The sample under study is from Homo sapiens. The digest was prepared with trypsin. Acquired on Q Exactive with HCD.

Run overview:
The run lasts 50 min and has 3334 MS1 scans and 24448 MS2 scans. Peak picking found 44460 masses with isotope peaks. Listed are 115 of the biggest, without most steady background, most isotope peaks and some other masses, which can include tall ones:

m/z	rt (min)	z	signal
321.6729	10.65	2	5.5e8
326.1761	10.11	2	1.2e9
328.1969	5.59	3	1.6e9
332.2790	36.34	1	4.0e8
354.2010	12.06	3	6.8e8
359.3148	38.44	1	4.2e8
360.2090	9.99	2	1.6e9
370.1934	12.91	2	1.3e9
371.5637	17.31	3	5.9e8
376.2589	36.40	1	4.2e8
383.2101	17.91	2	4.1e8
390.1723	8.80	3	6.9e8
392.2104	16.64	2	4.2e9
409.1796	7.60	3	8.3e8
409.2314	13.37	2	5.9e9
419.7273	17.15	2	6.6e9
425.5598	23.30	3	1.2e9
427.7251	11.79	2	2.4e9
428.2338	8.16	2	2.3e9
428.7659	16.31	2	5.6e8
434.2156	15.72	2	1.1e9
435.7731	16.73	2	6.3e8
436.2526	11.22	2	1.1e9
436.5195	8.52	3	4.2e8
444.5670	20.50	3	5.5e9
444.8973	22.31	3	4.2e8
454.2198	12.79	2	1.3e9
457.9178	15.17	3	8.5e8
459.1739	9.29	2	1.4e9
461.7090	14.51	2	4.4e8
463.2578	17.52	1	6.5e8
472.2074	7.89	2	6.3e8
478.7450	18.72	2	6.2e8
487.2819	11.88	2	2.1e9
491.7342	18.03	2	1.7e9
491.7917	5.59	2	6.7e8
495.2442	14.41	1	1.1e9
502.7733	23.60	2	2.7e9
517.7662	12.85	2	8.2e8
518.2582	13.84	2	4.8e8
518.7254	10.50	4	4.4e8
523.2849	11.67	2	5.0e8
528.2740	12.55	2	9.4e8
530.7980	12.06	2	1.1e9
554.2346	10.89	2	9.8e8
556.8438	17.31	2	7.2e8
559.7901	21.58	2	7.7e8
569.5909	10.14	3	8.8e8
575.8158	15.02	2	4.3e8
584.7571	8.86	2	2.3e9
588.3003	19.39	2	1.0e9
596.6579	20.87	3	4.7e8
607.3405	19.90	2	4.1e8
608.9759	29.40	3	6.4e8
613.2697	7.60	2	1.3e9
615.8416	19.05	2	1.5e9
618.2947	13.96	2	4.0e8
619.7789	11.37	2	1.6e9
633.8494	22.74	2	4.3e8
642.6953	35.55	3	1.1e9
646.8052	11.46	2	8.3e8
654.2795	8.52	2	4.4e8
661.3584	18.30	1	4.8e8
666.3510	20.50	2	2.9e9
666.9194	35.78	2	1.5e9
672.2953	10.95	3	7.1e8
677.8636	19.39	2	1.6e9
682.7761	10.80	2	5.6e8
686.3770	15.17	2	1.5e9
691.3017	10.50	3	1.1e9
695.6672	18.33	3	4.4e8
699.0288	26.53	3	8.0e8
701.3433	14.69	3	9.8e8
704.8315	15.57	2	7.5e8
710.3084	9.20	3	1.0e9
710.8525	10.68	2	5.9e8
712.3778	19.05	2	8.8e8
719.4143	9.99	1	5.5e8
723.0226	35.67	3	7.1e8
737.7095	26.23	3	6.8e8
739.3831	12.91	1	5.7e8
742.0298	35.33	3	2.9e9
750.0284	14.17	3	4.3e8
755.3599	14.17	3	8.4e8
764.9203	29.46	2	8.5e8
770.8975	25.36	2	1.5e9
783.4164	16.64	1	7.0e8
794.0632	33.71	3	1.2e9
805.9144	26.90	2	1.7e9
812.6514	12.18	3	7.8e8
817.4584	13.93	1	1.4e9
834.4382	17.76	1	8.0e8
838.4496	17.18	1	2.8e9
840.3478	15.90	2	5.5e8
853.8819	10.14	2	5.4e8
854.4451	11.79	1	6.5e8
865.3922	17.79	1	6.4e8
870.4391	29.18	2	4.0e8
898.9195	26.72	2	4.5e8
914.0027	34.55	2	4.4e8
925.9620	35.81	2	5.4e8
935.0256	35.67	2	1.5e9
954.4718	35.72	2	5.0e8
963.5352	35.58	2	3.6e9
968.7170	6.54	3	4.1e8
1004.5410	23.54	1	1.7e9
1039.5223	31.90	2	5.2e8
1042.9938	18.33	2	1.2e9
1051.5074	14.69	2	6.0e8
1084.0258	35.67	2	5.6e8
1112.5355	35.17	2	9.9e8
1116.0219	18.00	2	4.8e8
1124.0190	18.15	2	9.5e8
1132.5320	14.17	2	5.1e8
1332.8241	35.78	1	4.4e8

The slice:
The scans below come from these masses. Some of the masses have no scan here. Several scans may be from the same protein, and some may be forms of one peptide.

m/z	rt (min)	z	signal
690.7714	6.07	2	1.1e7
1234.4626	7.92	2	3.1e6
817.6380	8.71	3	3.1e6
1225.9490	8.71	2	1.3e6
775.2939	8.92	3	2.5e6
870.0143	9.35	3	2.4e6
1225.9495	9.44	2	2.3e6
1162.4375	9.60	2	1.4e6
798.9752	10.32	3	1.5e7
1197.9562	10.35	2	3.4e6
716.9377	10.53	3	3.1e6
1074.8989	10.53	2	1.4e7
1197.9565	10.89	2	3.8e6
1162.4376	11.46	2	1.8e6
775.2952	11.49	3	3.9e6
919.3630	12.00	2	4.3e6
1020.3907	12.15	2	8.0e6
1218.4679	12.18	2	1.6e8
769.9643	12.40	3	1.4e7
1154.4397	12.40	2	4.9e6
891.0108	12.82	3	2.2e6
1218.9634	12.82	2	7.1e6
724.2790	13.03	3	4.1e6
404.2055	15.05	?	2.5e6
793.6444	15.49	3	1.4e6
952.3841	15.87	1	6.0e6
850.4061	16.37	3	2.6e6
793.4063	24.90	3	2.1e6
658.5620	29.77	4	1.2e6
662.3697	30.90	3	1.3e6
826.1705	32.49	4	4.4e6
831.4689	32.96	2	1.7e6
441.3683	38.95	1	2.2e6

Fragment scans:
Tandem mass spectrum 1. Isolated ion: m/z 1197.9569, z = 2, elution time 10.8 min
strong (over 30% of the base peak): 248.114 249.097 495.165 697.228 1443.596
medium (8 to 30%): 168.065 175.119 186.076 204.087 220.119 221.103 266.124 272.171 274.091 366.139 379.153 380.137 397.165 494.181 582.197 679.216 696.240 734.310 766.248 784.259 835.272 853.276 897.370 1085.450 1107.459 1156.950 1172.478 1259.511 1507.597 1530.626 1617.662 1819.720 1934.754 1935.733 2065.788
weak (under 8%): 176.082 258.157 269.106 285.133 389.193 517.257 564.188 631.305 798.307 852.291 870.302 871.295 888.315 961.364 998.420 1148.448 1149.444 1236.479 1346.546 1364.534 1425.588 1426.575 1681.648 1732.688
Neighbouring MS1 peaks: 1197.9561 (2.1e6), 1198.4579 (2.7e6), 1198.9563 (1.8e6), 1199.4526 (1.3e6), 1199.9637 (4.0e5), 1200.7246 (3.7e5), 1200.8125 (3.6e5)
Explained peaks: 175.119: y1+ | 798.307: y6+ | 961.364: y7+ | 1149.444: y9+ | 1236.479: y10+ | 1507.597: y13+ | 1681.648: y15+ | 266.124: b2+ | 397.165: b3+ | 888.315: b8+ | 389.193: y3-CH4SO+ | 517.257: y4-CH4SO+ | 734.310: y6-CH4SO+ | 897.370: y7-CH4SO+ | 998.420: y8-CH4SO+ | 1085.450: y9-CH4SO+ | 1172.478: y10-CH4SO+ | 1259.511: y11-CH4SO+ | 1346.546: y12-CH4SO+ | 1443.596: y13-CH4SO+ | 1530.626: y14-CH4SO+ | 1617.662: y15-CH4SO+ | 1732.688: y16-CH4SO+ | 1819.720: y17-CH4SO+ | 1934.754: y18-CH4SO+ | 2065.788: y19-CH4SO+ | 248.114: b2-H2O+ | 249.097: b2-NH3+ | 379.153: b3-H2O+ | 380.137: b3-NH3+ | 494.181: b4-H2O+ | 495.165: b4-NH3+ | 582.197: b5-NH3+ | 696.240: b6-H2O+ | 697.228: b6-NH3+ | 784.259: b7-NH3+ | 870.302: b8-H2O+ | 871.295: b8-NH3+ | 269.106: int. HM
Best candidate: QHMDSDSSPSSSSTYCNQM(+15.99)MR
Reliability: toss-up
Runners-up: QHMDSDSSPSSSSTYCNQMM(+15.99)R (toss-up)
The site of the modification is ambiguous.
Protein: Ribonuclease pancreatic (RNASE1, P07998)

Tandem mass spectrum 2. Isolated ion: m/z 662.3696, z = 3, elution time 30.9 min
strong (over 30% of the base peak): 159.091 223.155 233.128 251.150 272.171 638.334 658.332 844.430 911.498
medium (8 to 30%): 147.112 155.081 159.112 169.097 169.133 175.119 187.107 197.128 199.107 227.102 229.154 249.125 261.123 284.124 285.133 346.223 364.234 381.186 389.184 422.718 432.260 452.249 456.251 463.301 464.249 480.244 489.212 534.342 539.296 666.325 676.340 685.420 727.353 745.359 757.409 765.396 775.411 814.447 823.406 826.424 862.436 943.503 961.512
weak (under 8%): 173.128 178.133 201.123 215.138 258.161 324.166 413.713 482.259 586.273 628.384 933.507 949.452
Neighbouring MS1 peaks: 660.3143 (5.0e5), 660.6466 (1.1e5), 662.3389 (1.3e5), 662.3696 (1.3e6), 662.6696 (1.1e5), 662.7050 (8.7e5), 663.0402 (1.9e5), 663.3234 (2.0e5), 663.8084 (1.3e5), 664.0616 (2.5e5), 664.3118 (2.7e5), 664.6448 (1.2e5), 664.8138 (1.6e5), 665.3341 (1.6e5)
Explained peaks: 147.112: y1+ | 432.260: y3+ | 628.384: y5+ | 814.447: y7+ | 911.498: y8+ | 456.251: y8++ | 187.107: b2+ | 324.166: b3+ | 381.186: b4+ | 676.340: b7+ | 775.411: b8+ | 862.436: b9+ | 961.512: b10+ | 229.154: y2-NH3+ | 169.097: b2-H2O+ | 658.332: b7-H2O+ | 757.409: b8-H2O+ | 844.430: b9-H2O+ | 422.718: b9-H2O++ | 943.503: b10-H2O+ | 159.112: a2+ | 155.081: int. GP | 169.133: int. PV-CO | 173.128: int. TV-CO | 197.128: int. PV | 199.107: int. PT | 201.123: int. TV | 227.102: int. PE | 284.124: int. PEG | 480.244: int. PEGPV | 482.259: int. PPTVS | 666.325: int. PEGPVW | 159.091: imm W
Best candidate: SVHGPPTVSVLPEGPVWVK
Reliability: near certain
Runners-up: none found
Protein: Basement membrane-specific heparan sulfate proteoglycan core protein (HSPG2, P98160)

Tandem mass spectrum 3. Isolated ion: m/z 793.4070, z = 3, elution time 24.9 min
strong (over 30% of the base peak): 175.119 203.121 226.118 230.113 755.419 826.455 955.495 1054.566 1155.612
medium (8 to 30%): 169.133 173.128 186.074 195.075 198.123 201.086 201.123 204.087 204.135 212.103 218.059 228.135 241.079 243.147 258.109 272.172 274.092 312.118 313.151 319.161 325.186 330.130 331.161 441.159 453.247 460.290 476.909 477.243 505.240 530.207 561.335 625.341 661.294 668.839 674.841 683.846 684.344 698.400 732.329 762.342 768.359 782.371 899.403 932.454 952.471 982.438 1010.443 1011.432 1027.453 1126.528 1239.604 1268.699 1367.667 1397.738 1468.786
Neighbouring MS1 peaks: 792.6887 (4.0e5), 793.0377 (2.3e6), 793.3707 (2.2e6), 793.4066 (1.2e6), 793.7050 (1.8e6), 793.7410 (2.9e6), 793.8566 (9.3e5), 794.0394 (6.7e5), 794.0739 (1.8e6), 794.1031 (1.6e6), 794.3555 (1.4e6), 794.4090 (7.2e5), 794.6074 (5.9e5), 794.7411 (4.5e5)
Explained peaks: 175.119: y1+ | 460.290: y4+ | 561.335: y5+ | 698.400: y6+ | 755.419: y7+ | 826.455: y8+ | 955.495: y9+ | 1054.566: y10+ | 1155.612: y11+ | 1268.699: y12+ | 1397.738: y13+ | 1468.786: y14+ | 226.118: b3+ | 453.247: b5+ | 198.123: a3+ | 258.109: int. EAG | 312.118: int. AEE-H2O | 325.186: int. PQV | 330.130: int. AEE
Best candidate: GAPQVQAEEAELTVEAGHTATLR
Reliability: near certain
Runners-up: none found
Protein: Basement membrane-specific heparan sulfate proteoglycan core protein (HSPG2, P98160)

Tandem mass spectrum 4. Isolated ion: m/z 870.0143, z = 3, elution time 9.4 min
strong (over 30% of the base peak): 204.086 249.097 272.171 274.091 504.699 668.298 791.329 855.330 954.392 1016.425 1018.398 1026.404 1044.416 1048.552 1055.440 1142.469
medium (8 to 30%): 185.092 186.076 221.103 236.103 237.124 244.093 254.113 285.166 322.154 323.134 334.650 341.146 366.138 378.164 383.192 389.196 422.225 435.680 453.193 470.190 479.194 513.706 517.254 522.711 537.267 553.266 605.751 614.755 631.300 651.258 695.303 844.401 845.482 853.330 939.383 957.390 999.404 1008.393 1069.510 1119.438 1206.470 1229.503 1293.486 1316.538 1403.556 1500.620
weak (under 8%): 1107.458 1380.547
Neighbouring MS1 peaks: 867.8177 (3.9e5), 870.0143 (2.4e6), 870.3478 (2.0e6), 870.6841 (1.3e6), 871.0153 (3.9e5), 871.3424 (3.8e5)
Explained peaks: 322.154: y2+ | 453.193: y3+ | 695.303: y5+ | 855.330: y6+ | 1018.398: y7+ | 1119.438: y8+ | 1206.470: y9+ | 1293.486: y10+ | 1380.547: y11+ | 285.166: b2+ | 422.225: b3+ | 553.266: b4+ | 668.298: b5+ | 334.650: b5++ | 378.164: b6++ | 435.680: b7++ | 957.390: b8+ | 479.194: b8++ | 1044.416: b9+ | 522.711: b9++ | 614.755: b11++ | 389.196: y3-CH4SO+ | 517.254: y4-CH4SO+ | 631.300: y5-CH4SO+ | 791.329: y6-CH4SO+ | 954.392: y7-CH4SO+ | 1055.440: y8-CH4SO+ | 1142.469: y9-CH4SO+ | 1229.503: y10-CH4SO+ | 1316.538: y11-CH4SO+ | 1500.620: y13-CH4SO+ | 853.330: b7-NH3+ | 939.383: b8-H2O+ | 470.190: b8-H2O++ | 1026.404: b9-H2O+ | 513.706: b9-H2O++ | 605.751: b11-H2O++ | 1016.425: a9+
Best candidate: RQHMDSDSSPSSSSTYC(+57.02)NQMM(+15.99)R
Reliability: very likely
Runners-up: RQHMDSDSSPSSSSTYC(+57.02)NQM(+15.99)MR (long shot)
The site of the modification is ambiguous.
Protein: Ribonuclease pancreatic (RNASE1, P07998)

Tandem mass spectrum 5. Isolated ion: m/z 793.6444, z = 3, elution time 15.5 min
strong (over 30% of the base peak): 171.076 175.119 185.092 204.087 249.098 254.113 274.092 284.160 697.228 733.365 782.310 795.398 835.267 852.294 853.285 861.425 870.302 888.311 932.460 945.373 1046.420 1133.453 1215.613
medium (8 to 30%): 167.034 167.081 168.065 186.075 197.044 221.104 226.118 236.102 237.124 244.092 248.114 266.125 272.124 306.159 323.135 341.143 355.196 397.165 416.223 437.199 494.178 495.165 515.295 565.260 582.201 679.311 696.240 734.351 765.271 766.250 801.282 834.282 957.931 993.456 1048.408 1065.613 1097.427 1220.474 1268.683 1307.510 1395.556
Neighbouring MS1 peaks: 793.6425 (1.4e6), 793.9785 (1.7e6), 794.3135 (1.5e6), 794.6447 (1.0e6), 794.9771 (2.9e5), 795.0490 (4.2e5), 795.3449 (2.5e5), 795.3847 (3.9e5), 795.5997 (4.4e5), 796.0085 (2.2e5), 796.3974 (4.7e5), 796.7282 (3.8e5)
Explained peaks: 175.119: y1+ | 306.159: y2+ | 437.199: y3+ | 565.260: y4+ | 782.310: y6+ | 945.373: y7+ | 1046.420: y8+ | 1133.453: y9+ | 1220.474: y10+ | 1307.510: y11+ | 266.125: b2+ | 397.165: b3+ | 801.282: b7+ | 888.311: b8+ | 248.114: b2-H2O+ | 249.098: b2-NH3+ | 494.178: b4-H2O+ | 495.165: b4-NH3+ | 582.201: b5-NH3+ | 696.240: b6-H2O+ | 697.228: b6-NH3+ | 870.302: b8-H2O+ | 167.081: int. SP-H2O | 185.092: int. SP | 254.113: int. SSP-H2O | 272.124: int. SSP
Best candidate: QHMDSDSSPSSSSTYCNQMMR
Reliability: near certain
Runners-up: none found
Protein: Ribonuclease pancreatic (RNASE1, P07998)

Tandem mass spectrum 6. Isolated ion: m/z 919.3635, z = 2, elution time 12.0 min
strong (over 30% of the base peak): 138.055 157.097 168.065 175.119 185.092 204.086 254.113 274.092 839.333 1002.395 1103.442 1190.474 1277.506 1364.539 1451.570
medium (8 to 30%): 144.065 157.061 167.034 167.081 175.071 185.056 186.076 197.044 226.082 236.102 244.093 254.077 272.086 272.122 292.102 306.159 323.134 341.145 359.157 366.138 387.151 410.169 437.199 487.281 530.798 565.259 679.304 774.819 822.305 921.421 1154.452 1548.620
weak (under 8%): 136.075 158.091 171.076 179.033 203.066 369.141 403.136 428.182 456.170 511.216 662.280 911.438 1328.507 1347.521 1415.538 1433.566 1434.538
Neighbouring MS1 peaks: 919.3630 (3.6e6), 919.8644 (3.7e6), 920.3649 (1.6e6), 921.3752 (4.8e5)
Relative to scan 5, this peptide measures about 541.20 Da lighter. Shared peaks include scan 5's y1+, y2+, y3+ and y4+.
Explained peaks: 175.119: y1+ | 306.159: y2+ | 437.199: y3+ | 565.259: y4+ | 679.304: y5+ | 839.333: y6+ | 1002.395: y7+ | 1103.442: y8+ | 1190.474: y9+ | 1277.506: y10+ | 1364.539: y11+ | 1451.570: y12+ | 1548.620: y13+ | 774.819: y13++ | 203.066: b2+ | 387.151: b4+ | 158.091: y1-NH3+ | 662.280: y5-NH3+ | 822.305: y6-NH3+ | 1347.521: y11-NH3+ | 1433.566: y12-H2O+ | 1434.538: y12-NH3+ | 185.056: b2-H2O+ | 272.086: b3-H2O+ | 369.141: b4-H2O+ | 456.170: b5-H2O+ | 175.071: a2+ | 359.157: a4+ | 157.097: int. SP-CO | 167.081: int. SP-H2O | 185.092: int. SP | 254.113: int. SSP-H2O | 272.122: int. SSP | 403.136: int. C(+57.02)NQ | 136.075: imm Y
Best candidate: DSSPSSSSTYC(+57.02)NQMMR
Reliability: near certain
Runners-up: none found
Protein: Ribonuclease pancreatic (RNASE1, P07998)

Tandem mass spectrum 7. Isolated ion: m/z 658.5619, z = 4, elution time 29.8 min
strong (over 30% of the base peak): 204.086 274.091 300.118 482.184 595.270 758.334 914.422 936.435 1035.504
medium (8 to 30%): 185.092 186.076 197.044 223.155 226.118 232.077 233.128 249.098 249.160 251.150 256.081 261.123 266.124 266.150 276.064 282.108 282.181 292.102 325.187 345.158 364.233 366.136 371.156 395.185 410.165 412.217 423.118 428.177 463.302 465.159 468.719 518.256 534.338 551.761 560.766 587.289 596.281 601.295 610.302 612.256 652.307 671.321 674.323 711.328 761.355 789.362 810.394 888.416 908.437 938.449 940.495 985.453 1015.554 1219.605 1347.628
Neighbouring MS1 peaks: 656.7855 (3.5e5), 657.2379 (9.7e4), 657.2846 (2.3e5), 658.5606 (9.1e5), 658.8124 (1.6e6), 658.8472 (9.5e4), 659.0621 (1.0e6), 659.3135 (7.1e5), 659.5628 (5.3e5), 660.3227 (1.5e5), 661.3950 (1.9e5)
Explained peaks: 482.184: y4+ | 595.270: y5+ | 758.334: y6+ | 914.422: y8+ | 985.453: y9+ | 266.124: b2+ | 652.307: b6+ | 789.362: b7+ | 395.185: b7++ | 936.435: b8+ | 468.719: b8++ | 560.766: b10++ | 1219.605: b11+ | 610.302: b11++ | 1347.628: b12+ | 674.323: b12++ | 465.159: y4-NH3+ | 371.156: y6-NH3++ | 249.098: b2-NH3+ | 551.761: b10-H2O++ | 601.295: b11-H2O++ | 908.437: a8+ | 282.108: int. PSD-H2O | 300.118: int. PSD | 325.187: int. VQP | 412.217: int. PSVQ | 428.177: int. QPSD
Best candidate: HQGSELHFPSVQPSDAGVYICTCR
Reliability: near certain
Runners-up: none found
Protein: Basement membrane-specific heparan sulfate proteoglycan core protein (HSPG2, P98160)

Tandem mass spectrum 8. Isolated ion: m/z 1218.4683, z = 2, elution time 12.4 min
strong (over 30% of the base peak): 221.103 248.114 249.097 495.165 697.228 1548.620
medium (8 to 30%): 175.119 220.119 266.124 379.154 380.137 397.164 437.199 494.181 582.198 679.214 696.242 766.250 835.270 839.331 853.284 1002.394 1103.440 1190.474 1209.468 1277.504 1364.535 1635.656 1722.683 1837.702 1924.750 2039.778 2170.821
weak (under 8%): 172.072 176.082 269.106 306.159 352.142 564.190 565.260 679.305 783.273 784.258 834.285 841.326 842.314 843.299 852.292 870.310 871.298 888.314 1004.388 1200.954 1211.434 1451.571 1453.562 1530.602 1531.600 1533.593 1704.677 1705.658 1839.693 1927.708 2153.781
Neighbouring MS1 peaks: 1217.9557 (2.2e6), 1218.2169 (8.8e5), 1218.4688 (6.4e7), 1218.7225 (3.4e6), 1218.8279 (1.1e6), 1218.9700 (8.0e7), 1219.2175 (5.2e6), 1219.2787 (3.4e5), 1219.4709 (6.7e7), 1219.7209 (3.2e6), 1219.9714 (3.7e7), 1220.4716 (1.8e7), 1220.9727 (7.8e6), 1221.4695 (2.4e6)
Compared with scan 5, this peptide measures about 57.01 Da heavier. The peaks in common include that scan's b2+, b3+, b8+, y1+, y2+, y3+ and y4+. Shifted by that mass: that scan's y6+ to 839.331, y7+ to 1002.394, y8+ to 1103.440, y9+ to 1190.474, y10+ to 1277.504.
Explained peaks: 175.119: y1+ | 306.159: y2+ | 437.199: y3+ | 565.260: y4+ | 679.305: y5+ | 839.331: y6+ | 1002.394: y7+ | 1103.440: y8+ | 1190.474: y9+ | 1277.504: y10+ | 1364.535: y11+ | 1451.571: y12+ | 1548.620: y13+ | 1635.656: y14+ | 1722.683: y15+ | 1837.702: y16+ | 1924.750: y17+ | 2039.778: y18+ | 2170.821: y19+ | 266.124: b2+ | 397.164: b3+ | 888.314: b8+ | 1530.602: y13-H2O+ | 1531.600: y13-NH3+ | 1704.677: y15-H2O+ | 1705.658: y15-NH3+ | 2153.781: y19-NH3+ | 248.114: b2-H2O+ | 249.097: b2-NH3+ | 379.154: b3-H2O+ | 380.137: b3-NH3+ | 494.181: b4-H2O+ | 495.165: b4-NH3+ | 582.198: b5-NH3+ | 696.242: b6-H2O+ | 697.228: b6-NH3+ | 783.273: b7-H2O+ | 784.258: b7-NH3+ | 870.310: b8-H2O+ | 1209.468: p-H2O++ | 269.106: int. HM
Best candidate: QHMDSDSSPSSSSTYC(+57.02)NQMMR
Reliability: near certain
Runners-up: none found
Protein: Ribonuclease pancreatic (RNASE1, P07998)

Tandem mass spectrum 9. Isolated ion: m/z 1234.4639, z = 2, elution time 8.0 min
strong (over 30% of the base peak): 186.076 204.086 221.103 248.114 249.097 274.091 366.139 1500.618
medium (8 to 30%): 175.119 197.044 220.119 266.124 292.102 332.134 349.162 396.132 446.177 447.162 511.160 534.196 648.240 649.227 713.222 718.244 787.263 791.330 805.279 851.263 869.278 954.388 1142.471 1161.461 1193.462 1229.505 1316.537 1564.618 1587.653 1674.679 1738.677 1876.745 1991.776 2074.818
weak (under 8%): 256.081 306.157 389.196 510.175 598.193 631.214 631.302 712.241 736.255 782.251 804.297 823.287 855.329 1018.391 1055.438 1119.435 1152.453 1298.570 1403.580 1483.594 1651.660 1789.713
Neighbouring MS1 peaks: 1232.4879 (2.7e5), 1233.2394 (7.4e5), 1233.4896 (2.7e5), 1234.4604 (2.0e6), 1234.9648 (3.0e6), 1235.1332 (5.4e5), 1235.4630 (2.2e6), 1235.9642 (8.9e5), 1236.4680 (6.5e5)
Relative to scan 8, this peptide measures about 31.99 Da heavier. The peaks in common include that scan's b2+, y1+ and y2+.
Explained peaks: 175.119: y1+ | 306.157: y2+ | 855.329: y6+ | 1018.391: y7+ | 1119.435: y8+ | 1564.618: y13+ | 1651.660: y14+ | 1738.677: y15+ | 266.124: b2+ | 389.196: y3-CH4SO+ | 791.330: y6-CH4SO+ | 954.388: y7-CH4SO+ | 1055.438: y8-CH4SO+ | 1142.471: y9-CH4SO+ | 1229.505: y10-CH4SO+ | 1316.537: y11-CH4SO+ | 1500.618: y13-CH4SO+ | 1587.653: y14-CH4SO+ | 1674.679: y15-CH4SO+ | 1789.713: y16-CH4SO+ | 1876.745: y17-CH4SO+ | 1991.776: y18-CH4SO+ | 248.114: b2-H2O+ | 249.097: b2-NH3+ | 349.162: b3-CH4SO+ | 396.132: b3-NH3+ | 510.175: b4-H2O+ | 511.160: b4-NH3+ | 598.193: b5-NH3+ | 712.241: b6-H2O+ | 713.222: b6-NH3+
Best candidate: QHM(+15.99)DSDSSPSSSSTYC(+57.02)NQM(+15.99)MR
Reliability: likely
Runners-up: QHM(+15.99)DSDSSPSSSSTYC(+57.02)NQMM(+15.99)R (long shot)
The site of the modification is ambiguous.
Protein: Ribonuclease pancreatic (RNASE1, P07998)

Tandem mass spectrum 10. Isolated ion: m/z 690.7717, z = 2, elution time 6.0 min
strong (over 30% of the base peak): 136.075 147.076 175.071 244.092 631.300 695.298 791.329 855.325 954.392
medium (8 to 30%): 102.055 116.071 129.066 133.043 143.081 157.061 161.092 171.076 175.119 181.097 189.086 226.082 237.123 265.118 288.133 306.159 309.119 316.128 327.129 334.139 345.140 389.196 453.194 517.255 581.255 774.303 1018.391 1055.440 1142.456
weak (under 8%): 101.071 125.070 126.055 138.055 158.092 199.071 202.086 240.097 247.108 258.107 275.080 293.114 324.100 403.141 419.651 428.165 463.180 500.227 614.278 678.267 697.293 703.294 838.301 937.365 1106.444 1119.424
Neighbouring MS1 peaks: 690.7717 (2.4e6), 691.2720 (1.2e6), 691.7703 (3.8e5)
Compared with scan 4, the neutral mass is about 1227.49 Da lighter. Recurring here: that scan's y3+, y5+, y6+, y7+ and y8+.
Explained peaks: 175.119: y1+ | 306.159: y2+ | 453.194: y3+ | 581.255: y4+ | 695.298: y5+ | 855.325: y6+ | 428.165: y6++ | 1018.391: y7+ | 1119.424: y8+ | 175.071: b2+ | 158.092: y1-NH3+ | 389.196: y3-CH4SO+ | 517.255: y4-CH4SO+ | 631.300: y5-CH4SO+ | 678.267: y5-NH3+ | 791.329: y6-CH4SO+ | 838.301: y6-NH3+ | 419.651: y6-NH3++ | 954.392: y7-CH4SO+ | 1055.440: y8-CH4SO+ | 157.061: b2-H2O+ | 244.092: b3-H2O+ | 345.140: b4-H2O+ | 147.076: a2+ | 161.092: int. ST-CO | 171.076: int. ST-H2O | 189.086: int. ST | 237.123: int. TY-CO | 247.108: int. TY-H2O | 265.118: int. TY | 275.080: int. C(+57.02)N | 324.100: int. YC(+57.02) | 403.141: int. C(+57.02)NQ | 101.071: imm Q | 133.043: imm C(cam) | 136.075: imm Y
Best candidate: SSSTYC(+57.02)NQM(+15.99)MR
Reliability: very likely
Runners-up: SSSTYC(+57.02)NQMM(+15.99)R (long shot)
The site of the modification is ambiguous.
Protein: Ribonuclease pancreatic (RNASE1, P07998)

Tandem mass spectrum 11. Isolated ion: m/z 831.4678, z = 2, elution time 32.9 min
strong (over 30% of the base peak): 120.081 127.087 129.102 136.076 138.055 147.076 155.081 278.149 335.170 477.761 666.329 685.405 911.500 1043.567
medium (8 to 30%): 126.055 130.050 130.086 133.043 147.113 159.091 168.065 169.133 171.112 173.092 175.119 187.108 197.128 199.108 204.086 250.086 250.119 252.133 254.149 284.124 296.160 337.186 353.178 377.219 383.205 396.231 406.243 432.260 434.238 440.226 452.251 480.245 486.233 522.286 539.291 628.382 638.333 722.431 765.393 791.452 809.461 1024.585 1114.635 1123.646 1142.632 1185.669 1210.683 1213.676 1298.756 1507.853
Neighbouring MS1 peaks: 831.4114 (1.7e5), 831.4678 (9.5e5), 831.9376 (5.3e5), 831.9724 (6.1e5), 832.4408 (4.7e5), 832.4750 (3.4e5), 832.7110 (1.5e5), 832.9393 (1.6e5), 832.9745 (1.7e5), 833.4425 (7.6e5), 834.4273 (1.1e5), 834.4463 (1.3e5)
Compared with scan 2, the neutral mass is about 323.17 Da lighter. The peaks in common include that scan's y1+, y3+, y5+ and y8+. Shifted by that mass: scan 2's b7+ to 353.178 (b4+ here), b8+ to 452.251 (b5+ here).
Explained peaks: 147.113: y1+ | 432.260: y3+ | 628.382: y5+ | 685.405: y6+ | 911.500: y8+ | 1024.585: y9+ | 1123.646: y10+ | 1210.683: y11+ | 1507.853: y14+ | 155.081: b2+ | 252.133: b3+ | 353.178: b4+ | 452.251: b5+ | 129.102: y1-H2O+ | 130.086: y1-NH3+ | 335.170: b4-H2O+ | 434.238: b5-H2O+ | 127.087: a2+ | 169.133: int. PV-CO | 171.112: int. PT-CO | 187.108: int. VS | 197.128: int. PV | 199.108: int. PT | 254.149: int. GPV | 278.149: int. PPT-H2O | 284.124: int. PEG | 296.160: int. PPT | 383.205: int. PVW | 480.245: int. PEGPV | 666.329: int. PEGPVW | 159.091: imm W
Best candidate: GPPTVSVLPEGPVWVK
Reliability: near certain
Runners-up: none found
Protein: Basement membrane-specific heparan sulfate proteoglycan core protein (HSPG2, P98160)

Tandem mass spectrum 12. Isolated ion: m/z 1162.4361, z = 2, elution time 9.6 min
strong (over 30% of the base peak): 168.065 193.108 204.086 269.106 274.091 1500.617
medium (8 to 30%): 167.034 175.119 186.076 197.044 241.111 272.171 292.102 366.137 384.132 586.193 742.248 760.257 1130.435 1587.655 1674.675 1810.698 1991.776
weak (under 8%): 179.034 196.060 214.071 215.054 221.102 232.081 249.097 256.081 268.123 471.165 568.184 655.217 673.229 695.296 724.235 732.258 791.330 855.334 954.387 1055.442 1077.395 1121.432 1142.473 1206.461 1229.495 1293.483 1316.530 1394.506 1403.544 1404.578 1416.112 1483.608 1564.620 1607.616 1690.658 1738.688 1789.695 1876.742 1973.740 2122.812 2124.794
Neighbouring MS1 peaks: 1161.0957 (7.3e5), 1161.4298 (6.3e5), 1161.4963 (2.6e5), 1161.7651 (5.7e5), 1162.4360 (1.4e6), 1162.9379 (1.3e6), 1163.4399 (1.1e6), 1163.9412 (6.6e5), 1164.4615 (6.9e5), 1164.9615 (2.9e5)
Relative to scan 4, the neutral mass is about 284.16 Da lighter. Shared peaks include scan 4's y5+, y6+, y9+ and y10+. Moved by the same mass: that scan's b4+ to 269.106 (b2+ here), b5+ to 384.132 (b3+ here), b8+ to 673.229 (b6+ here), b9+ to 760.257 (b7+ here).
Explained peaks: 175.119: y1+ | 695.296: y5+ | 855.334: y6+ | 1206.461: y9+ | 1293.483: y10+ | 1564.620: y13+ | 1738.688: y15+ | 269.106: b2+ | 384.132: b3+ | 471.165: b4+ | 586.193: b5+ | 673.229: b6+ | 760.257: b7+ | 791.330: y6-CH4SO+ | 954.387: y7-CH4SO+ | 1055.442: y8-CH4SO+ | 1142.473: y9-CH4SO+ | 1229.495: y10-CH4SO+ | 1316.530: y11-CH4SO+ | 1500.617: y13-CH4SO+ | 1587.655: y14-CH4SO+ | 1674.675: y15-CH4SO+ | 1876.742: y17-CH4SO+ | 1991.776: y18-CH4SO+ | 2122.812: y19-CH4SO+ | 568.184: b5-H2O+ | 655.217: b6-H2O+ | 742.248: b7-H2O+ | 241.111: a2+ | 732.258: a7+ | 1130.435: p-CH4SO++
Best candidate: HMDSDSSPSSSSTYC(+57.02)NQM(+15.99)MR
Reliability: toss-up
Runners-up: HMDSDSSPSSSSTYC(+57.02)NQMM(+15.99)R (toss-up)
The site of the modification is ambiguous.
Protein: Ribonuclease pancreatic (RNASE1, P07998)

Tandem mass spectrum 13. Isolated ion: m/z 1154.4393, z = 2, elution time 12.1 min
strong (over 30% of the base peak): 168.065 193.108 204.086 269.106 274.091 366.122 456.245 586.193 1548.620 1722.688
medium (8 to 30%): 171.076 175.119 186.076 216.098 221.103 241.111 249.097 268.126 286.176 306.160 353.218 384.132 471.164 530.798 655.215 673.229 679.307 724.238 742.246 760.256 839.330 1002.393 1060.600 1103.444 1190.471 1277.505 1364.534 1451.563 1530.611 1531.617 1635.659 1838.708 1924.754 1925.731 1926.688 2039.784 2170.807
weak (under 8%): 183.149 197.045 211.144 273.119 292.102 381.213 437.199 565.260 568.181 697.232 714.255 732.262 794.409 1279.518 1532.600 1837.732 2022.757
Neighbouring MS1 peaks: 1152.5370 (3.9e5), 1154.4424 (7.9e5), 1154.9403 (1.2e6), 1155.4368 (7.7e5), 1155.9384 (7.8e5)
Against scan 5, the neutral mass is about 71.05 Da lighter. Recurring here: that scan's y1+, y2+, y3+ and y4+.
Explained peaks: 175.119: y1+ | 306.160: y2+ | 437.199: y3+ | 565.260: y4+ | 679.307: y5+ | 839.330: y6+ | 1002.393: y7+ | 1103.444: y8+ | 1190.471: y9+ | 1277.505: y10+ | 1364.534: y11+ | 1451.563: y12+ | 1548.620: y13+ | 1635.659: y14+ | 1722.688: y15+ | 1837.732: y16+ | 1924.754: y17+ | 2039.784: y18+ | 2170.807: y19+ | 269.106: b2+ | 384.132: b3+ | 471.164: b4+ | 586.193: b5+ | 673.229: b6+ | 760.256: b7+ | 1530.611: y13-H2O+ | 2022.757: y18-NH3+ | 366.122: b3-H2O+ | 568.181: b5-H2O+ | 655.215: b6-H2O+ | 742.246: b7-H2O+ | 241.111: a2+ | 732.262: a7+ | 1531.617: y13-H2O+ isotope
Best candidate: HMDSDSSPSSSSTYC(+57.02)NQMMR
Reliability: near certain
Runners-up: none found
Protein: Ribonuclease pancreatic (RNASE1, P07998)

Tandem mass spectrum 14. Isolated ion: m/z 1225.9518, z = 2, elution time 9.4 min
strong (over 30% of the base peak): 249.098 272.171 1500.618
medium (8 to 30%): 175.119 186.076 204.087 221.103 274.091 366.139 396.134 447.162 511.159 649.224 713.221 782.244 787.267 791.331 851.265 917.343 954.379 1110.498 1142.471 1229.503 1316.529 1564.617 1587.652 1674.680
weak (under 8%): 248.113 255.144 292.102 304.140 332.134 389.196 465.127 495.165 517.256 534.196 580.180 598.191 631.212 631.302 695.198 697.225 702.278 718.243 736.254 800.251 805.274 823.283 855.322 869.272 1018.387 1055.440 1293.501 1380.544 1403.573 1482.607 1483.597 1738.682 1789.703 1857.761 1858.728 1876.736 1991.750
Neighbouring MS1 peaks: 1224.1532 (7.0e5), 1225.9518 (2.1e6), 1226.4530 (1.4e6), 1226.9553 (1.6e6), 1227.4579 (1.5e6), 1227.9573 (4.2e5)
Relative to scan 4, the neutral mass is about 157.13 Da lighter. The peaks in common include scan 4's y6+, y7+, y10+ and y11+. Moved by the same mass: scan 4's b4+ to 396.134 (b3+ here), b5+ to 511.159 (b4+ here), b8+ to 800.251 (b7+ here).
Explained peaks: 175.119: y1+ | 855.322: y6+ | 1018.387: y7+ | 1293.501: y10+ | 1380.544: y11+ | 1564.617: y13+ | 1738.682: y15+ | 249.098: b2+ | 396.134: b3+ | 511.159: b4+ | 598.191: b5+ | 713.221: b6+ | 800.251: b7+ | 389.196: y3-CH4SO+ | 517.256: y4-CH4SO+ | 631.302: y5-CH4SO+ | 791.331: y6-CH4SO+ | 1055.440: y8-CH4SO+ | 1142.471: y9-CH4SO+ | 1229.503: y10-CH4SO+ | 1316.529: y11-CH4SO+ | 1403.573: y12-CH4SO+ | 1500.618: y13-CH4SO+ | 1587.652: y14-CH4SO+ | 1674.680: y15-CH4SO+ | 1789.703: y16-CH4SO+ | 1876.736: y17-CH4SO+ | 332.134: b3-CH4SO+ | 447.162: b4-CH4SO+ | 534.196: b5-CH4SO+ | 580.180: b5-H2O+ | 649.224: b6-CH4SO+ | 736.254: b7-CH4SO+ | 782.244: b7-H2O+ | 823.283: b8-CH4SO+ | 869.272: b8-H2O+ | 221.103: a2+ | 465.127: int. M(+15.99)DSD
Best candidate: (-17.03)-QHM(+15.99)DSDSSPSSSSTYC(+57.02)NQMM(+15.99)R
Reliability: toss-up
Runners-up: (-17.03)-QHM(+15.99)DSDSSPSSSSTYC(+57.02)NQM(+15.99)MR (toss-up)
The site of the modification is ambiguous.
Protein: Ribonuclease pancreatic (RNASE1, P07998)

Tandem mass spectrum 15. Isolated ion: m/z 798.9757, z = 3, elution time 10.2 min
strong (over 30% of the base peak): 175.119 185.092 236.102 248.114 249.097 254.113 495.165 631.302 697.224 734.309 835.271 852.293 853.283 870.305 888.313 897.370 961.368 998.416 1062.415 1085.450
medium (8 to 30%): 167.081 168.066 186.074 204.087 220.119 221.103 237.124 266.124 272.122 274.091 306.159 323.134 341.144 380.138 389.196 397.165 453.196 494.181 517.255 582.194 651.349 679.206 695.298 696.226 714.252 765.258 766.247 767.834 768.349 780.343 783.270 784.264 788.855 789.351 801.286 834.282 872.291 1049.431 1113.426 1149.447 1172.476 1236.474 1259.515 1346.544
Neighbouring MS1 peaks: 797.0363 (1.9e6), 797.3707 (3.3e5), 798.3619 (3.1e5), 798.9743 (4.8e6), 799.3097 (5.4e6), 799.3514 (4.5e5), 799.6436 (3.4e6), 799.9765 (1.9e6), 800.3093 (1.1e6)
Relative to scan 5, the neutral mass is about 15.99 Da heavier. The peaks in common include scan 5's b2+, b3+, b7+, b8+, y1+ and y2+. Moved by the same mass: scan 5's y3+ to 453.196, y7+ to 961.368, y8+ to 1062.415, y9+ to 1149.447, y10+ to 1236.474.
Explained peaks: 175.119: y1+ | 306.159: y2+ | 453.196: y3+ | 695.298: y5+ | 961.368: y7+ | 1062.415: y8+ | 1149.447: y9+ | 1236.474: y10+ | 266.124: b2+ | 397.165: b3+ | 714.252: b6+ | 801.286: b7+ | 888.313: b8+ | 389.196: y3-CH4SO+ | 517.255: y4-CH4SO+ | 734.309: y6-CH4SO+ | 897.370: y7-CH4SO+ | 998.416: y8-CH4SO+ | 1085.450: y9-CH4SO+ | 1172.476: y10-CH4SO+ | 1259.515: y11-CH4SO+ | 1346.544: y12-CH4SO+ | 248.114: b2-H2O+ | 249.097: b2-NH3+ | 380.138: b3-NH3+ | 494.181: b4-H2O+ | 495.165: b4-NH3+ | 582.194: b5-NH3+ | 697.224: b6-NH3+ | 783.270: b7-H2O+ | 870.305: b8-H2O+ | 254.113: int. SSP-H2O | 272.122: int. SSP
Best candidate: QHMDSDSSPSSSSTYCNQM(+15.99)MR
Reliability: very likely
Runners-up: QHMDSDSSPSSSSTYCNQMM(+15.99)R (long shot)
The site of the modification is ambiguous.
Protein: Ribonuclease pancreatic (RNASE1, P07998)

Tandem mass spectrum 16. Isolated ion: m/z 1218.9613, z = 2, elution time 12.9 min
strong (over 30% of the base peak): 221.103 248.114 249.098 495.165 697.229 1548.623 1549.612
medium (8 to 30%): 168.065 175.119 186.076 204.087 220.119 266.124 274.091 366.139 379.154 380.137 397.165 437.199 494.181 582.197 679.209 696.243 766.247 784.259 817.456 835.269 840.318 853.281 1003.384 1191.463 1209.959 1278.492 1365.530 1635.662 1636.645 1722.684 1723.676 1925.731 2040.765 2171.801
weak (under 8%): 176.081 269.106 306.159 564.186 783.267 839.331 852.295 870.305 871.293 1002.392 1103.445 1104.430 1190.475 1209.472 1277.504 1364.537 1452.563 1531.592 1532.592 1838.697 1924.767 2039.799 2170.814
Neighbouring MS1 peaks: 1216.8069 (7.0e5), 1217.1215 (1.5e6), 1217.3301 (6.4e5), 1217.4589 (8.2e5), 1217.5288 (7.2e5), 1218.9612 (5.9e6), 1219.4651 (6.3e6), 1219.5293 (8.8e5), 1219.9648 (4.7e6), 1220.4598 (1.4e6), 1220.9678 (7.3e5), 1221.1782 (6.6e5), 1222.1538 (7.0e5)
Compared with scan 8, this peptide measures about 0.99 Da heavier. Shared peaks include that scan's b2+, b3+, y1+, y2+ and y3+. Shifted by that mass: that scan's y6+ to 840.318, y7+ to 1003.384, y8+ to 1104.430, y9+ to 1191.463, y10+ to 1278.492.
Explained peaks: 175.119: y1+ | 306.159: y2+ | 437.199: y3+ | 840.318: y6+ | 1003.384: y7+ | 1104.430: y8+ | 1191.463: y9+ | 1278.492: y10+ | 1365.530: y11+ | 1452.563: y12+ | 1549.612: y13+ | 1636.645: y14+ | 1723.676: y15+ | 1838.697: y16+ | 1925.731: y17+ | 2040.765: y18+ | 2171.801: y19+ | 266.124: b2+ | 397.165: b3+ | 1531.592: y13-H2O+ | 1532.592: y13-NH3+ | 248.114: b2-H2O+ | 249.098: b2-NH3+ | 379.154: b3-H2O+ | 380.137: b3-NH3+ | 494.181: b4-H2O+ | 495.165: b4-NH3+ | 582.197: b5-NH3+ | 696.243: b6-H2O+ | 697.229: b6-NH3+ | 783.267: b7-H2O+ | 784.259: b7-NH3+ | 870.305: b8-H2O+ | 871.293: b8-NH3+ | 1209.959: p-H2O++ | 269.106: int. HM
Best candidate: QHMDSDSSPSSSSTYC(+57.02)NQ(+0.98)MMR
Reliability: toss-up
Runners-up: QHMDSDSSPSSSSTYC(+57.02)N(+0.98)QMMR (long shot)
The site of the modification is ambiguous.
Protein: Ribonuclease pancreatic (RNASE1, P07998)

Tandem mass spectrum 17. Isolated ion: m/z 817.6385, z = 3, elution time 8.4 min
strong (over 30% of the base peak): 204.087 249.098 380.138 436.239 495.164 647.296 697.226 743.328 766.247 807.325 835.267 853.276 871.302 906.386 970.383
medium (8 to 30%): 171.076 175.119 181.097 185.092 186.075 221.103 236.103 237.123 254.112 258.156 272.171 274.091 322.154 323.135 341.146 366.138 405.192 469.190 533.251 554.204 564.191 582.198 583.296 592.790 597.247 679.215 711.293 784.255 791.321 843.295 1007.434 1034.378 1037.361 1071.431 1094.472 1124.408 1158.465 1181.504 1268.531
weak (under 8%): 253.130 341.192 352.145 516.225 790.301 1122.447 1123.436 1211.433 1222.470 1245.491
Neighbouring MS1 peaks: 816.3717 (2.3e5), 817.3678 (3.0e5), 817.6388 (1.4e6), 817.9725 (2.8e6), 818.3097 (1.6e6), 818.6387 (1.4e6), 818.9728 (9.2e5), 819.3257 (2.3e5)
Explained peaks: 175.119: y1+ | 322.154: y2+ | 469.190: y3+ | 597.247: y4+ | 711.293: y5+ | 1034.378: y7+ | 1222.470: y9+ | 249.098: b2+ | 380.138: b3+ | 495.164: b4+ | 582.198: b5+ | 697.226: b6+ | 784.255: b7+ | 258.156: y2-CH4SO+ | 405.192: y3-CH4SO+ | 533.251: y4-CH4SO+ | 647.296: y5-CH4SO+ | 807.325: y6-CH4SO+ | 970.383: y7-CH4SO+ | 1071.431: y8-CH4SO+ | 1158.465: y9-CH4SO+ | 1245.491: y10-CH4SO+ | 564.191: b5-H2O+ | 679.215: b6-H2O+ | 766.247: b7-H2O+ | 853.276: b8-H2O+ | 1037.361: b10-H2O+ | 1211.433: b12-H2O+ | 221.103: a2+ | 352.145: a3+ | 554.204: a5+ | 185.092: int. SP
Best candidate: (-17.03)-QHMDSDSSPSSSSTYC(+57.02)NQM(+15.99)M(+15.99)R
Reliability: near certain
Runners-up: none found
Protein: Ribonuclease pancreatic (RNASE1, P07998)

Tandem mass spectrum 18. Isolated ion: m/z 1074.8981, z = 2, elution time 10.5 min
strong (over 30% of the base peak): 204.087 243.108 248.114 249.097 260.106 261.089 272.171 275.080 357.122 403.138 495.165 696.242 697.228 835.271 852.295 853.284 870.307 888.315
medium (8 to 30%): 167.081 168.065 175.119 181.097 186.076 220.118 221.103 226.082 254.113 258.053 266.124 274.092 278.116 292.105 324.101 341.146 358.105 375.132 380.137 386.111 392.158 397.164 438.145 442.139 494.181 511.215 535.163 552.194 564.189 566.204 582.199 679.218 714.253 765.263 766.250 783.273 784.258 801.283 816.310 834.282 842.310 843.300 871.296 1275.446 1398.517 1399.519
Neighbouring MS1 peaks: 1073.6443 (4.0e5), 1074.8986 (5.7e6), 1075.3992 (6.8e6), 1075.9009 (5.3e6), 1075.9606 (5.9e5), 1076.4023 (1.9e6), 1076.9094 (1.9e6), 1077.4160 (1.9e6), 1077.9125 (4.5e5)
Against scan 5, the neutral mass is about 230.13 Da lighter. Recurring here: that scan's b2+, b3+, b7+ and b8+. Shifted by that mass: that scan's y6+ to 552.194 (y4+ here).
Explained peaks: 278.116: y2+ | 392.158: y3+ | 552.194: y4+ | 816.310: y6+ | 266.124: b2+ | 397.164: b3+ | 714.253: b6+ | 801.283: b7+ | 888.315: b8+ | 260.106: y2-H2O+ | 261.089: y2-NH3+ | 375.132: y3-NH3+ | 535.163: y4-NH3+ | 248.114: b2-H2O+ | 249.097: b2-NH3+ | 380.137: b3-NH3+ | 494.181: b4-H2O+ | 495.165: b4-NH3+ | 582.199: b5-NH3+ | 696.242: b6-H2O+ | 697.228: b6-NH3+ | 783.273: b7-H2O+ | 784.258: b7-NH3+ | 870.307: b8-H2O+ | 871.296: b8-NH3+ | 243.108: int. NQ | 275.080: int. C(+57.02)N | 324.101: int. YC(+57.02) | 403.138: int. C(+57.02)NQ | 438.145: int. YC(+57.02)N | 566.204: int. YC(+57.02)NQ
Best candidate: QHMDSDSSPSSSSTYC(+57.02)NQM
Reliability: near certain
Runners-up: none found
Protein: Ribonuclease pancreatic (RNASE1, P07998)

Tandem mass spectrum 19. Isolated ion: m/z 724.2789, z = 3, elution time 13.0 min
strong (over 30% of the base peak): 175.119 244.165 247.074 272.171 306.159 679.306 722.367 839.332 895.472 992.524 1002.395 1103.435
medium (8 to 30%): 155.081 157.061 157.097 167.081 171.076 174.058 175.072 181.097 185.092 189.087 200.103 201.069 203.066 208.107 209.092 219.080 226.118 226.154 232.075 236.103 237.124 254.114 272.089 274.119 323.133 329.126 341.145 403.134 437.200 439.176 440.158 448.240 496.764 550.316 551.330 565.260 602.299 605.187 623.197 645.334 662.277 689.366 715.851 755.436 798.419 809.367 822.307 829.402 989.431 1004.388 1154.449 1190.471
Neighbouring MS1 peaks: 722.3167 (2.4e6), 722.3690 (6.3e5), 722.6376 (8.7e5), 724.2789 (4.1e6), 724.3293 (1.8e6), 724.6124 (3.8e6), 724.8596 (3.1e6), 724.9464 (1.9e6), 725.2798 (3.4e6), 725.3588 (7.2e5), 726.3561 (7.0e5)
Against scan 13, this peptide measures about 137.05 Da lighter. The peaks in common include that scan's y2+, y3+, y4+, y5+, y6+, y7+, y8+ and y9+. Moved by the same mass: scan 13's b7+ to 623.197 (b6+ here).
Explained peaks: 175.119: y1+ | 306.159: y2+ | 437.200: y3+ | 565.260: y4+ | 679.306: y5+ | 839.332: y6+ | 1002.395: y7+ | 1103.435: y8+ | 1190.471: y9+ | 247.074: b2+ | 623.197: b6+ | 662.277: y5-NH3+ | 822.307: y6-NH3+ | 605.187: b6-H2O+ | 219.080: a2+
Best candidate: MDSDSSPSSSSTYC(+57.02)NQMMR
Reliability: near certain
Runners-up: none found
Protein: Ribonuclease pancreatic (RNASE1, P07998)

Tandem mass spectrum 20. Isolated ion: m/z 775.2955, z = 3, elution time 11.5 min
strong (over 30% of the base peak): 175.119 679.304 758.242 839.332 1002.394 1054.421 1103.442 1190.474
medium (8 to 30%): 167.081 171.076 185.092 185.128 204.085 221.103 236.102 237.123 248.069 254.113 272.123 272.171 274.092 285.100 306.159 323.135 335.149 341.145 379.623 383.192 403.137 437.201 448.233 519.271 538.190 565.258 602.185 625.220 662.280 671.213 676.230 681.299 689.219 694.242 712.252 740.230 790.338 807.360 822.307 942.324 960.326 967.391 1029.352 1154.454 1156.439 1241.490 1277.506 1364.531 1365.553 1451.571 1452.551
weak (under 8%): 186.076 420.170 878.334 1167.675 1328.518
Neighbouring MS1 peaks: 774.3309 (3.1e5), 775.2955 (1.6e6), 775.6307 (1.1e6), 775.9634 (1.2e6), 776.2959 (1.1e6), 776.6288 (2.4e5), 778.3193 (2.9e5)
Compared with scan 13, this peptide measures about 16.00 Da heavier. Recurring here: scan 13's y5+, y6+, y7+, y8+, y9+, y10+, y11+ and y12+. Shifted by that mass: scan 13's b2+ to 285.100, b5+ to 602.185, b6+ to 689.219.
Explained peaks: 175.119: y1+ | 306.159: y2+ | 437.201: y3+ | 565.258: y4+ | 679.304: y5+ | 839.332: y6+ | 420.170: y6++ | 1002.394: y7+ | 1103.442: y8+ | 1190.474: y9+ | 1277.506: y10+ | 1364.531: y11+ | 1451.571: y12+ | 285.100: b2+ | 602.185: b5+ | 689.219: b6+ | 662.280: y5-NH3+ | 822.307: y6-NH3+ | 221.103: b2-CH4SO+ | 538.190: b5-CH4SO+ | 625.220: b6-CH4SO+ | 671.213: b6-H2O+ | 712.252: b7-CH4SO+ | 758.242: b7-H2O+ | 379.623: b7-H2O++ | 942.324: b9-H2O+ | 1029.352: b10-H2O+ | 167.081: int. SP-H2O | 185.092: int. SP | 254.113: int. SSP-H2O | 272.123: int. SSP | 403.137: int. C(+57.02)NQ
Best candidate: HM(+15.99)DSDSSPSSSSTYC(+57.02)NQMMR
Reliability: near certain
Runners-up: none found
Protein: Ribonuclease pancreatic (RNASE1, P07998)

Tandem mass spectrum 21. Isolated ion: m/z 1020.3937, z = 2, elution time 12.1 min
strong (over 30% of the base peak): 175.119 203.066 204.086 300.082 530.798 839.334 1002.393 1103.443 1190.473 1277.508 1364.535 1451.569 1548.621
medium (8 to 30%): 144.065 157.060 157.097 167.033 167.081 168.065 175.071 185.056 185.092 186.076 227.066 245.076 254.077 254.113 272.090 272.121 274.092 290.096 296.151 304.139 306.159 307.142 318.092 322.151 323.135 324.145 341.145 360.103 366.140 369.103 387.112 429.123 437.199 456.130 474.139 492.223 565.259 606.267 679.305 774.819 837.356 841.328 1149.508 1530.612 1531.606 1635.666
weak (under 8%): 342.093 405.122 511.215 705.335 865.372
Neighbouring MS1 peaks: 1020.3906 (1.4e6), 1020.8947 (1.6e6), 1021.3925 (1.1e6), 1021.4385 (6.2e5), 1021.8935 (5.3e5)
Relative to scan 19, this peptide measures about 131.04 Da lighter. The peaks in common include scan 19's y2+, y3+, y4+, y5+, y6+, y7+, y8+ and y9+.
Explained peaks: 175.119: y1+ | 306.159: y2+ | 437.199: y3+ | 565.259: y4+ | 679.305: y5+ | 839.334: y6+ | 1002.393: y7+ | 1103.443: y8+ | 1190.473: y9+ | 1277.508: y10+ | 1364.535: y11+ | 1451.569: y12+ | 1548.621: y13+ | 774.819: y13++ | 1635.666: y14+ | 203.066: b2+ | 318.092: b3+ | 405.122: b4+ | 1530.612: y13-H2O+ | 1531.606: y13-NH3+ | 185.056: b2-H2O+ | 300.082: b3-H2O+ | 387.112: b4-H2O+ | 175.071: a2+ | 290.096: a3+ | 157.097: int. SP-CO | 167.081: int. SP-H2O | 185.092: int. SP | 254.113: int. SSP-H2O | 272.121: int. SSP
Best candidate: DSDSSPSSSSTYC(+57.02)NQMMR
Reliability: near certain
Runners-up: none found
Protein: Ribonuclease pancreatic (RNASE1, P07998)

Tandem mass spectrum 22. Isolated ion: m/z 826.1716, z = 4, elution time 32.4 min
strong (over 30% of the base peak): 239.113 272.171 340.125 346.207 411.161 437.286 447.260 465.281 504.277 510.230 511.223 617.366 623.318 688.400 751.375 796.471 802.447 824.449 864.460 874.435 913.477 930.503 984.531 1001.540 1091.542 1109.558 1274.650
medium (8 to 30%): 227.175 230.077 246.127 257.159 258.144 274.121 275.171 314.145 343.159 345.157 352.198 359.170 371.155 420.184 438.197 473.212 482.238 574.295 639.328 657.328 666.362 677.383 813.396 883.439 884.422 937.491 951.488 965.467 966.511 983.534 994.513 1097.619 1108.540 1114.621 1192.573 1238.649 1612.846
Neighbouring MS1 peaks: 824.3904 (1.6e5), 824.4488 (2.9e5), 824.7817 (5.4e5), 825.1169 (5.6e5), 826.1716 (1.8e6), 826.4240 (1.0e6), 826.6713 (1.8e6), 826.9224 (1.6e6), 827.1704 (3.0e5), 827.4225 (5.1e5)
Explained peaks: 275.171: y2+ | 346.207: y3+ | 447.260: y4+ | 504.277: y5+ | 617.366: y6+ | 688.400: y7+ | 802.447: y8+ | 930.503: y9+ | 1001.540: y10+ | 1114.621: y11+ | 1274.650: y12+ | 813.396: y24+++ | 340.125: b3+ | 411.161: b4+ | 510.230: b5+ | 623.318: b6+ | 751.375: b7+ | 864.460: b8+ | 951.488: b9+ | 1109.558: b11+ | 883.439: b18++ | 257.159: y2-H2O+ | 258.144: y2-NH3+ | 913.477: y9-NH3+ | 983.534: y10-H2O+ | 1091.542: b11-H2O+ | 874.435: b18-H2O++ | 482.238: a5+ | 246.127: int. C(+57.02)L-CO | 274.121: int. C(+57.02)L | 314.145: int. AQN | 345.157: int. C(+57.02)LA | 371.155: int. PSDA
Best candidate: DSHAVLQISSAKPSDAGTYVC(+57.02)LAQNALGTAQK
Reliability: near certain
Runners-up: none found
Protein: Basement membrane-specific heparan sulfate proteoglycan core protein (HSPG2, P98160)

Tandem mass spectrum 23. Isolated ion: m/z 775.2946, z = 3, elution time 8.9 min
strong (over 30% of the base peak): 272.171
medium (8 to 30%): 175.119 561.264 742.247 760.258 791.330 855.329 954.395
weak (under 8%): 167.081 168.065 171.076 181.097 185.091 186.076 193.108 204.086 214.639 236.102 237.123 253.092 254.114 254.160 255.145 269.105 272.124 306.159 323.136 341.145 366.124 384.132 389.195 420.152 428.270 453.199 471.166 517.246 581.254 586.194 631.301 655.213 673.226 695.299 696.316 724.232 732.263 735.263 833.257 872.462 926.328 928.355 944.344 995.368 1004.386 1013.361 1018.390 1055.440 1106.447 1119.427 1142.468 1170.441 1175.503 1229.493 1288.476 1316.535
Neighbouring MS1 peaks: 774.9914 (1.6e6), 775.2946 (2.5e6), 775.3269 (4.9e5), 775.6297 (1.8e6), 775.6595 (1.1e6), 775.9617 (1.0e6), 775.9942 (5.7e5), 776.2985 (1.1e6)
Relative to scan 13, the neutral mass is about 16.00 Da heavier. The peaks in common include that scan's b2+, b3+, b4+, b5+, b6+, b7+, y1+ and y2+. Shifted by that mass: scan 13's y3+ to 453.199, y4+ to 581.254, y5+ to 695.299, y6+ to 855.329, y7+ to 1018.390.
Explained peaks: 175.119: y1+ | 306.159: y2+ | 453.199: y3+ | 581.254: y4+ | 695.299: y5+ | 855.329: y6+ | 1018.390: y7+ | 1119.427: y8+ | 269.105: b2+ | 384.132: b3+ | 471.166: b4+ | 586.194: b5+ | 673.226: b6+ | 760.258: b7+ | 944.344: b9+ | 389.195: y3-CH4SO+ | 631.301: y5-CH4SO+ | 791.330: y6-CH4SO+ | 954.395: y7-CH4SO+ | 1055.440: y8-CH4SO+ | 1142.468: y9-CH4SO+ | 1316.535: y11-CH4SO+ | 366.124: b3-H2O+ | 655.213: b6-H2O+ | 742.247: b7-H2O+ | 420.152: b8-H2O++ | 926.328: b9-H2O+ | 1013.361: b10-H2O+ | 1288.476: b13-H2O+ | 732.263: a7+ | 254.114: int. SSP-H2O | 272.124: int. SSP
Best candidate: HMDSDSSPSSSSTYC(+57.02)NQM(+15.99)MR
Reliability: very likely
Runners-up: HMDSDSSPSSSSTYC(+57.02)NQMM(+15.99)R (long shot)
The site of the modification is ambiguous.
Protein: Ribonuclease pancreatic (RNASE1, P07998)

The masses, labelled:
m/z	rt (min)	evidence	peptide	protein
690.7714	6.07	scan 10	SSSTYC(+57.02)NQM(+15.99)MR (site uncertain)	RNASE1
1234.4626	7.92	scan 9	QHM(+15.99)DSDSSPSSSSTYC(+57.02)NQM(+15.99)MR (site uncertain)	RNASE1
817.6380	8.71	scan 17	(-17.03)-QHMDSDSSPSSSSTYC(+57.02)NQM(+15.99)M(+15.99)R	RNASE1
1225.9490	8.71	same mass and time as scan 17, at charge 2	(-17.03)-QHMDSDSSPSSSSTYC(+57.02)NQM(+15.99)M(+15.99)R	RNASE1
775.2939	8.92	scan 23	HMDSDSSPSSSSTYC(+57.02)NQM(+15.99)MR (site uncertain)	RNASE1
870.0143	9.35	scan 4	RQHMDSDSSPSSSSTYC(+57.02)NQMM(+15.99)R (site uncertain)	RNASE1
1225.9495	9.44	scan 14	(-17.03)-QHM(+15.99)DSDSSPSSSSTYC(+57.02)NQMM(+15.99)R (site uncertain)	RNASE1
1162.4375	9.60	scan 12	HMDSDSSPSSSSTYC(+57.02)NQM(+15.99)MR (site uncertain)	RNASE1
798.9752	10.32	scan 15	QHMDSDSSPSSSSTYCNQM(+15.99)MR (site uncertain)	RNASE1
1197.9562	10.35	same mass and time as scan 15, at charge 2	QHMDSDSSPSSSSTYCNQM(+15.99)MR (site uncertain)	RNASE1
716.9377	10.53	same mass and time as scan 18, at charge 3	QHMDSDSSPSSSSTYC(+57.02)NQM	RNASE1
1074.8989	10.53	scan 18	QHMDSDSSPSSSSTYC(+57.02)NQM	RNASE1
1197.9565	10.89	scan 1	QHMDSDSSPSSSSTYCNQM(+15.99)MR (site uncertain)	RNASE1
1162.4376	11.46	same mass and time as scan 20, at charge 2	HM(+15.99)DSDSSPSSSSTYC(+57.02)NQMMR	RNASE1
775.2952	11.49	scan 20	HM(+15.99)DSDSSPSSSSTYC(+57.02)NQMMR	RNASE1
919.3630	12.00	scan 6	DSSPSSSSTYC(+57.02)NQMMR	RNASE1
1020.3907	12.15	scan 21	DSDSSPSSSSTYC(+57.02)NQMMR	RNASE1
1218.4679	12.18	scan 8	QHMDSDSSPSSSSTYC(+57.02)NQMMR	RNASE1
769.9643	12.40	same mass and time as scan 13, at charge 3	HMDSDSSPSSSSTYC(+57.02)NQMMR	RNASE1
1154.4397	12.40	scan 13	HMDSDSSPSSSSTYC(+57.02)NQMMR	RNASE1
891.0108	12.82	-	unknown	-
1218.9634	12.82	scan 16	QHMDSDSSPSSSSTYC(+57.02)NQ(+0.98)MMR (site uncertain)	RNASE1
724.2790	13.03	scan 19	MDSDSSPSSSSTYC(+57.02)NQMMR	RNASE1
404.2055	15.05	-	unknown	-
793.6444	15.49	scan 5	QHMDSDSSPSSSSTYCNQMMR	RNASE1
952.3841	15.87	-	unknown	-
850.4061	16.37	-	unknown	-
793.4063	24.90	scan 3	GAPQVQAEEAELTVEAGHTATLR	HSPG2
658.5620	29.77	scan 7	HQGSELHFPSVQPSDAGVYICTCR	HSPG2
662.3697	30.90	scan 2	SVHGPPTVSVLPEGPVWVK	HSPG2
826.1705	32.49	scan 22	DSHAVLQISSAKPSDAGTYVC(+57.02)LAQNALGTAQK	HSPG2
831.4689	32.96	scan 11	GPPTVSVLPEGPVWVK	HSPG2
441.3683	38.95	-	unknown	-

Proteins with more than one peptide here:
- Scans 1, 4, 5, 6, 8, 9, 10, 12, 13, 14, 15, 16, 17, 18, 19, 20, 21 and 23: 8 peptides of Ribonuclease pancreatic (RNASE1, P07998). These scans cover residues 38-59 of its 156 residues.
- Scans 2, 3, 7, 11 and 22: 5 peptides of Basement membrane-specific heparan sulfate proteoglycan core protein (HSPG2, P98160). These scans cover residues 1726-1749, 3107-3125, 3165-3196 and 3210-3232 of its 4391 residues.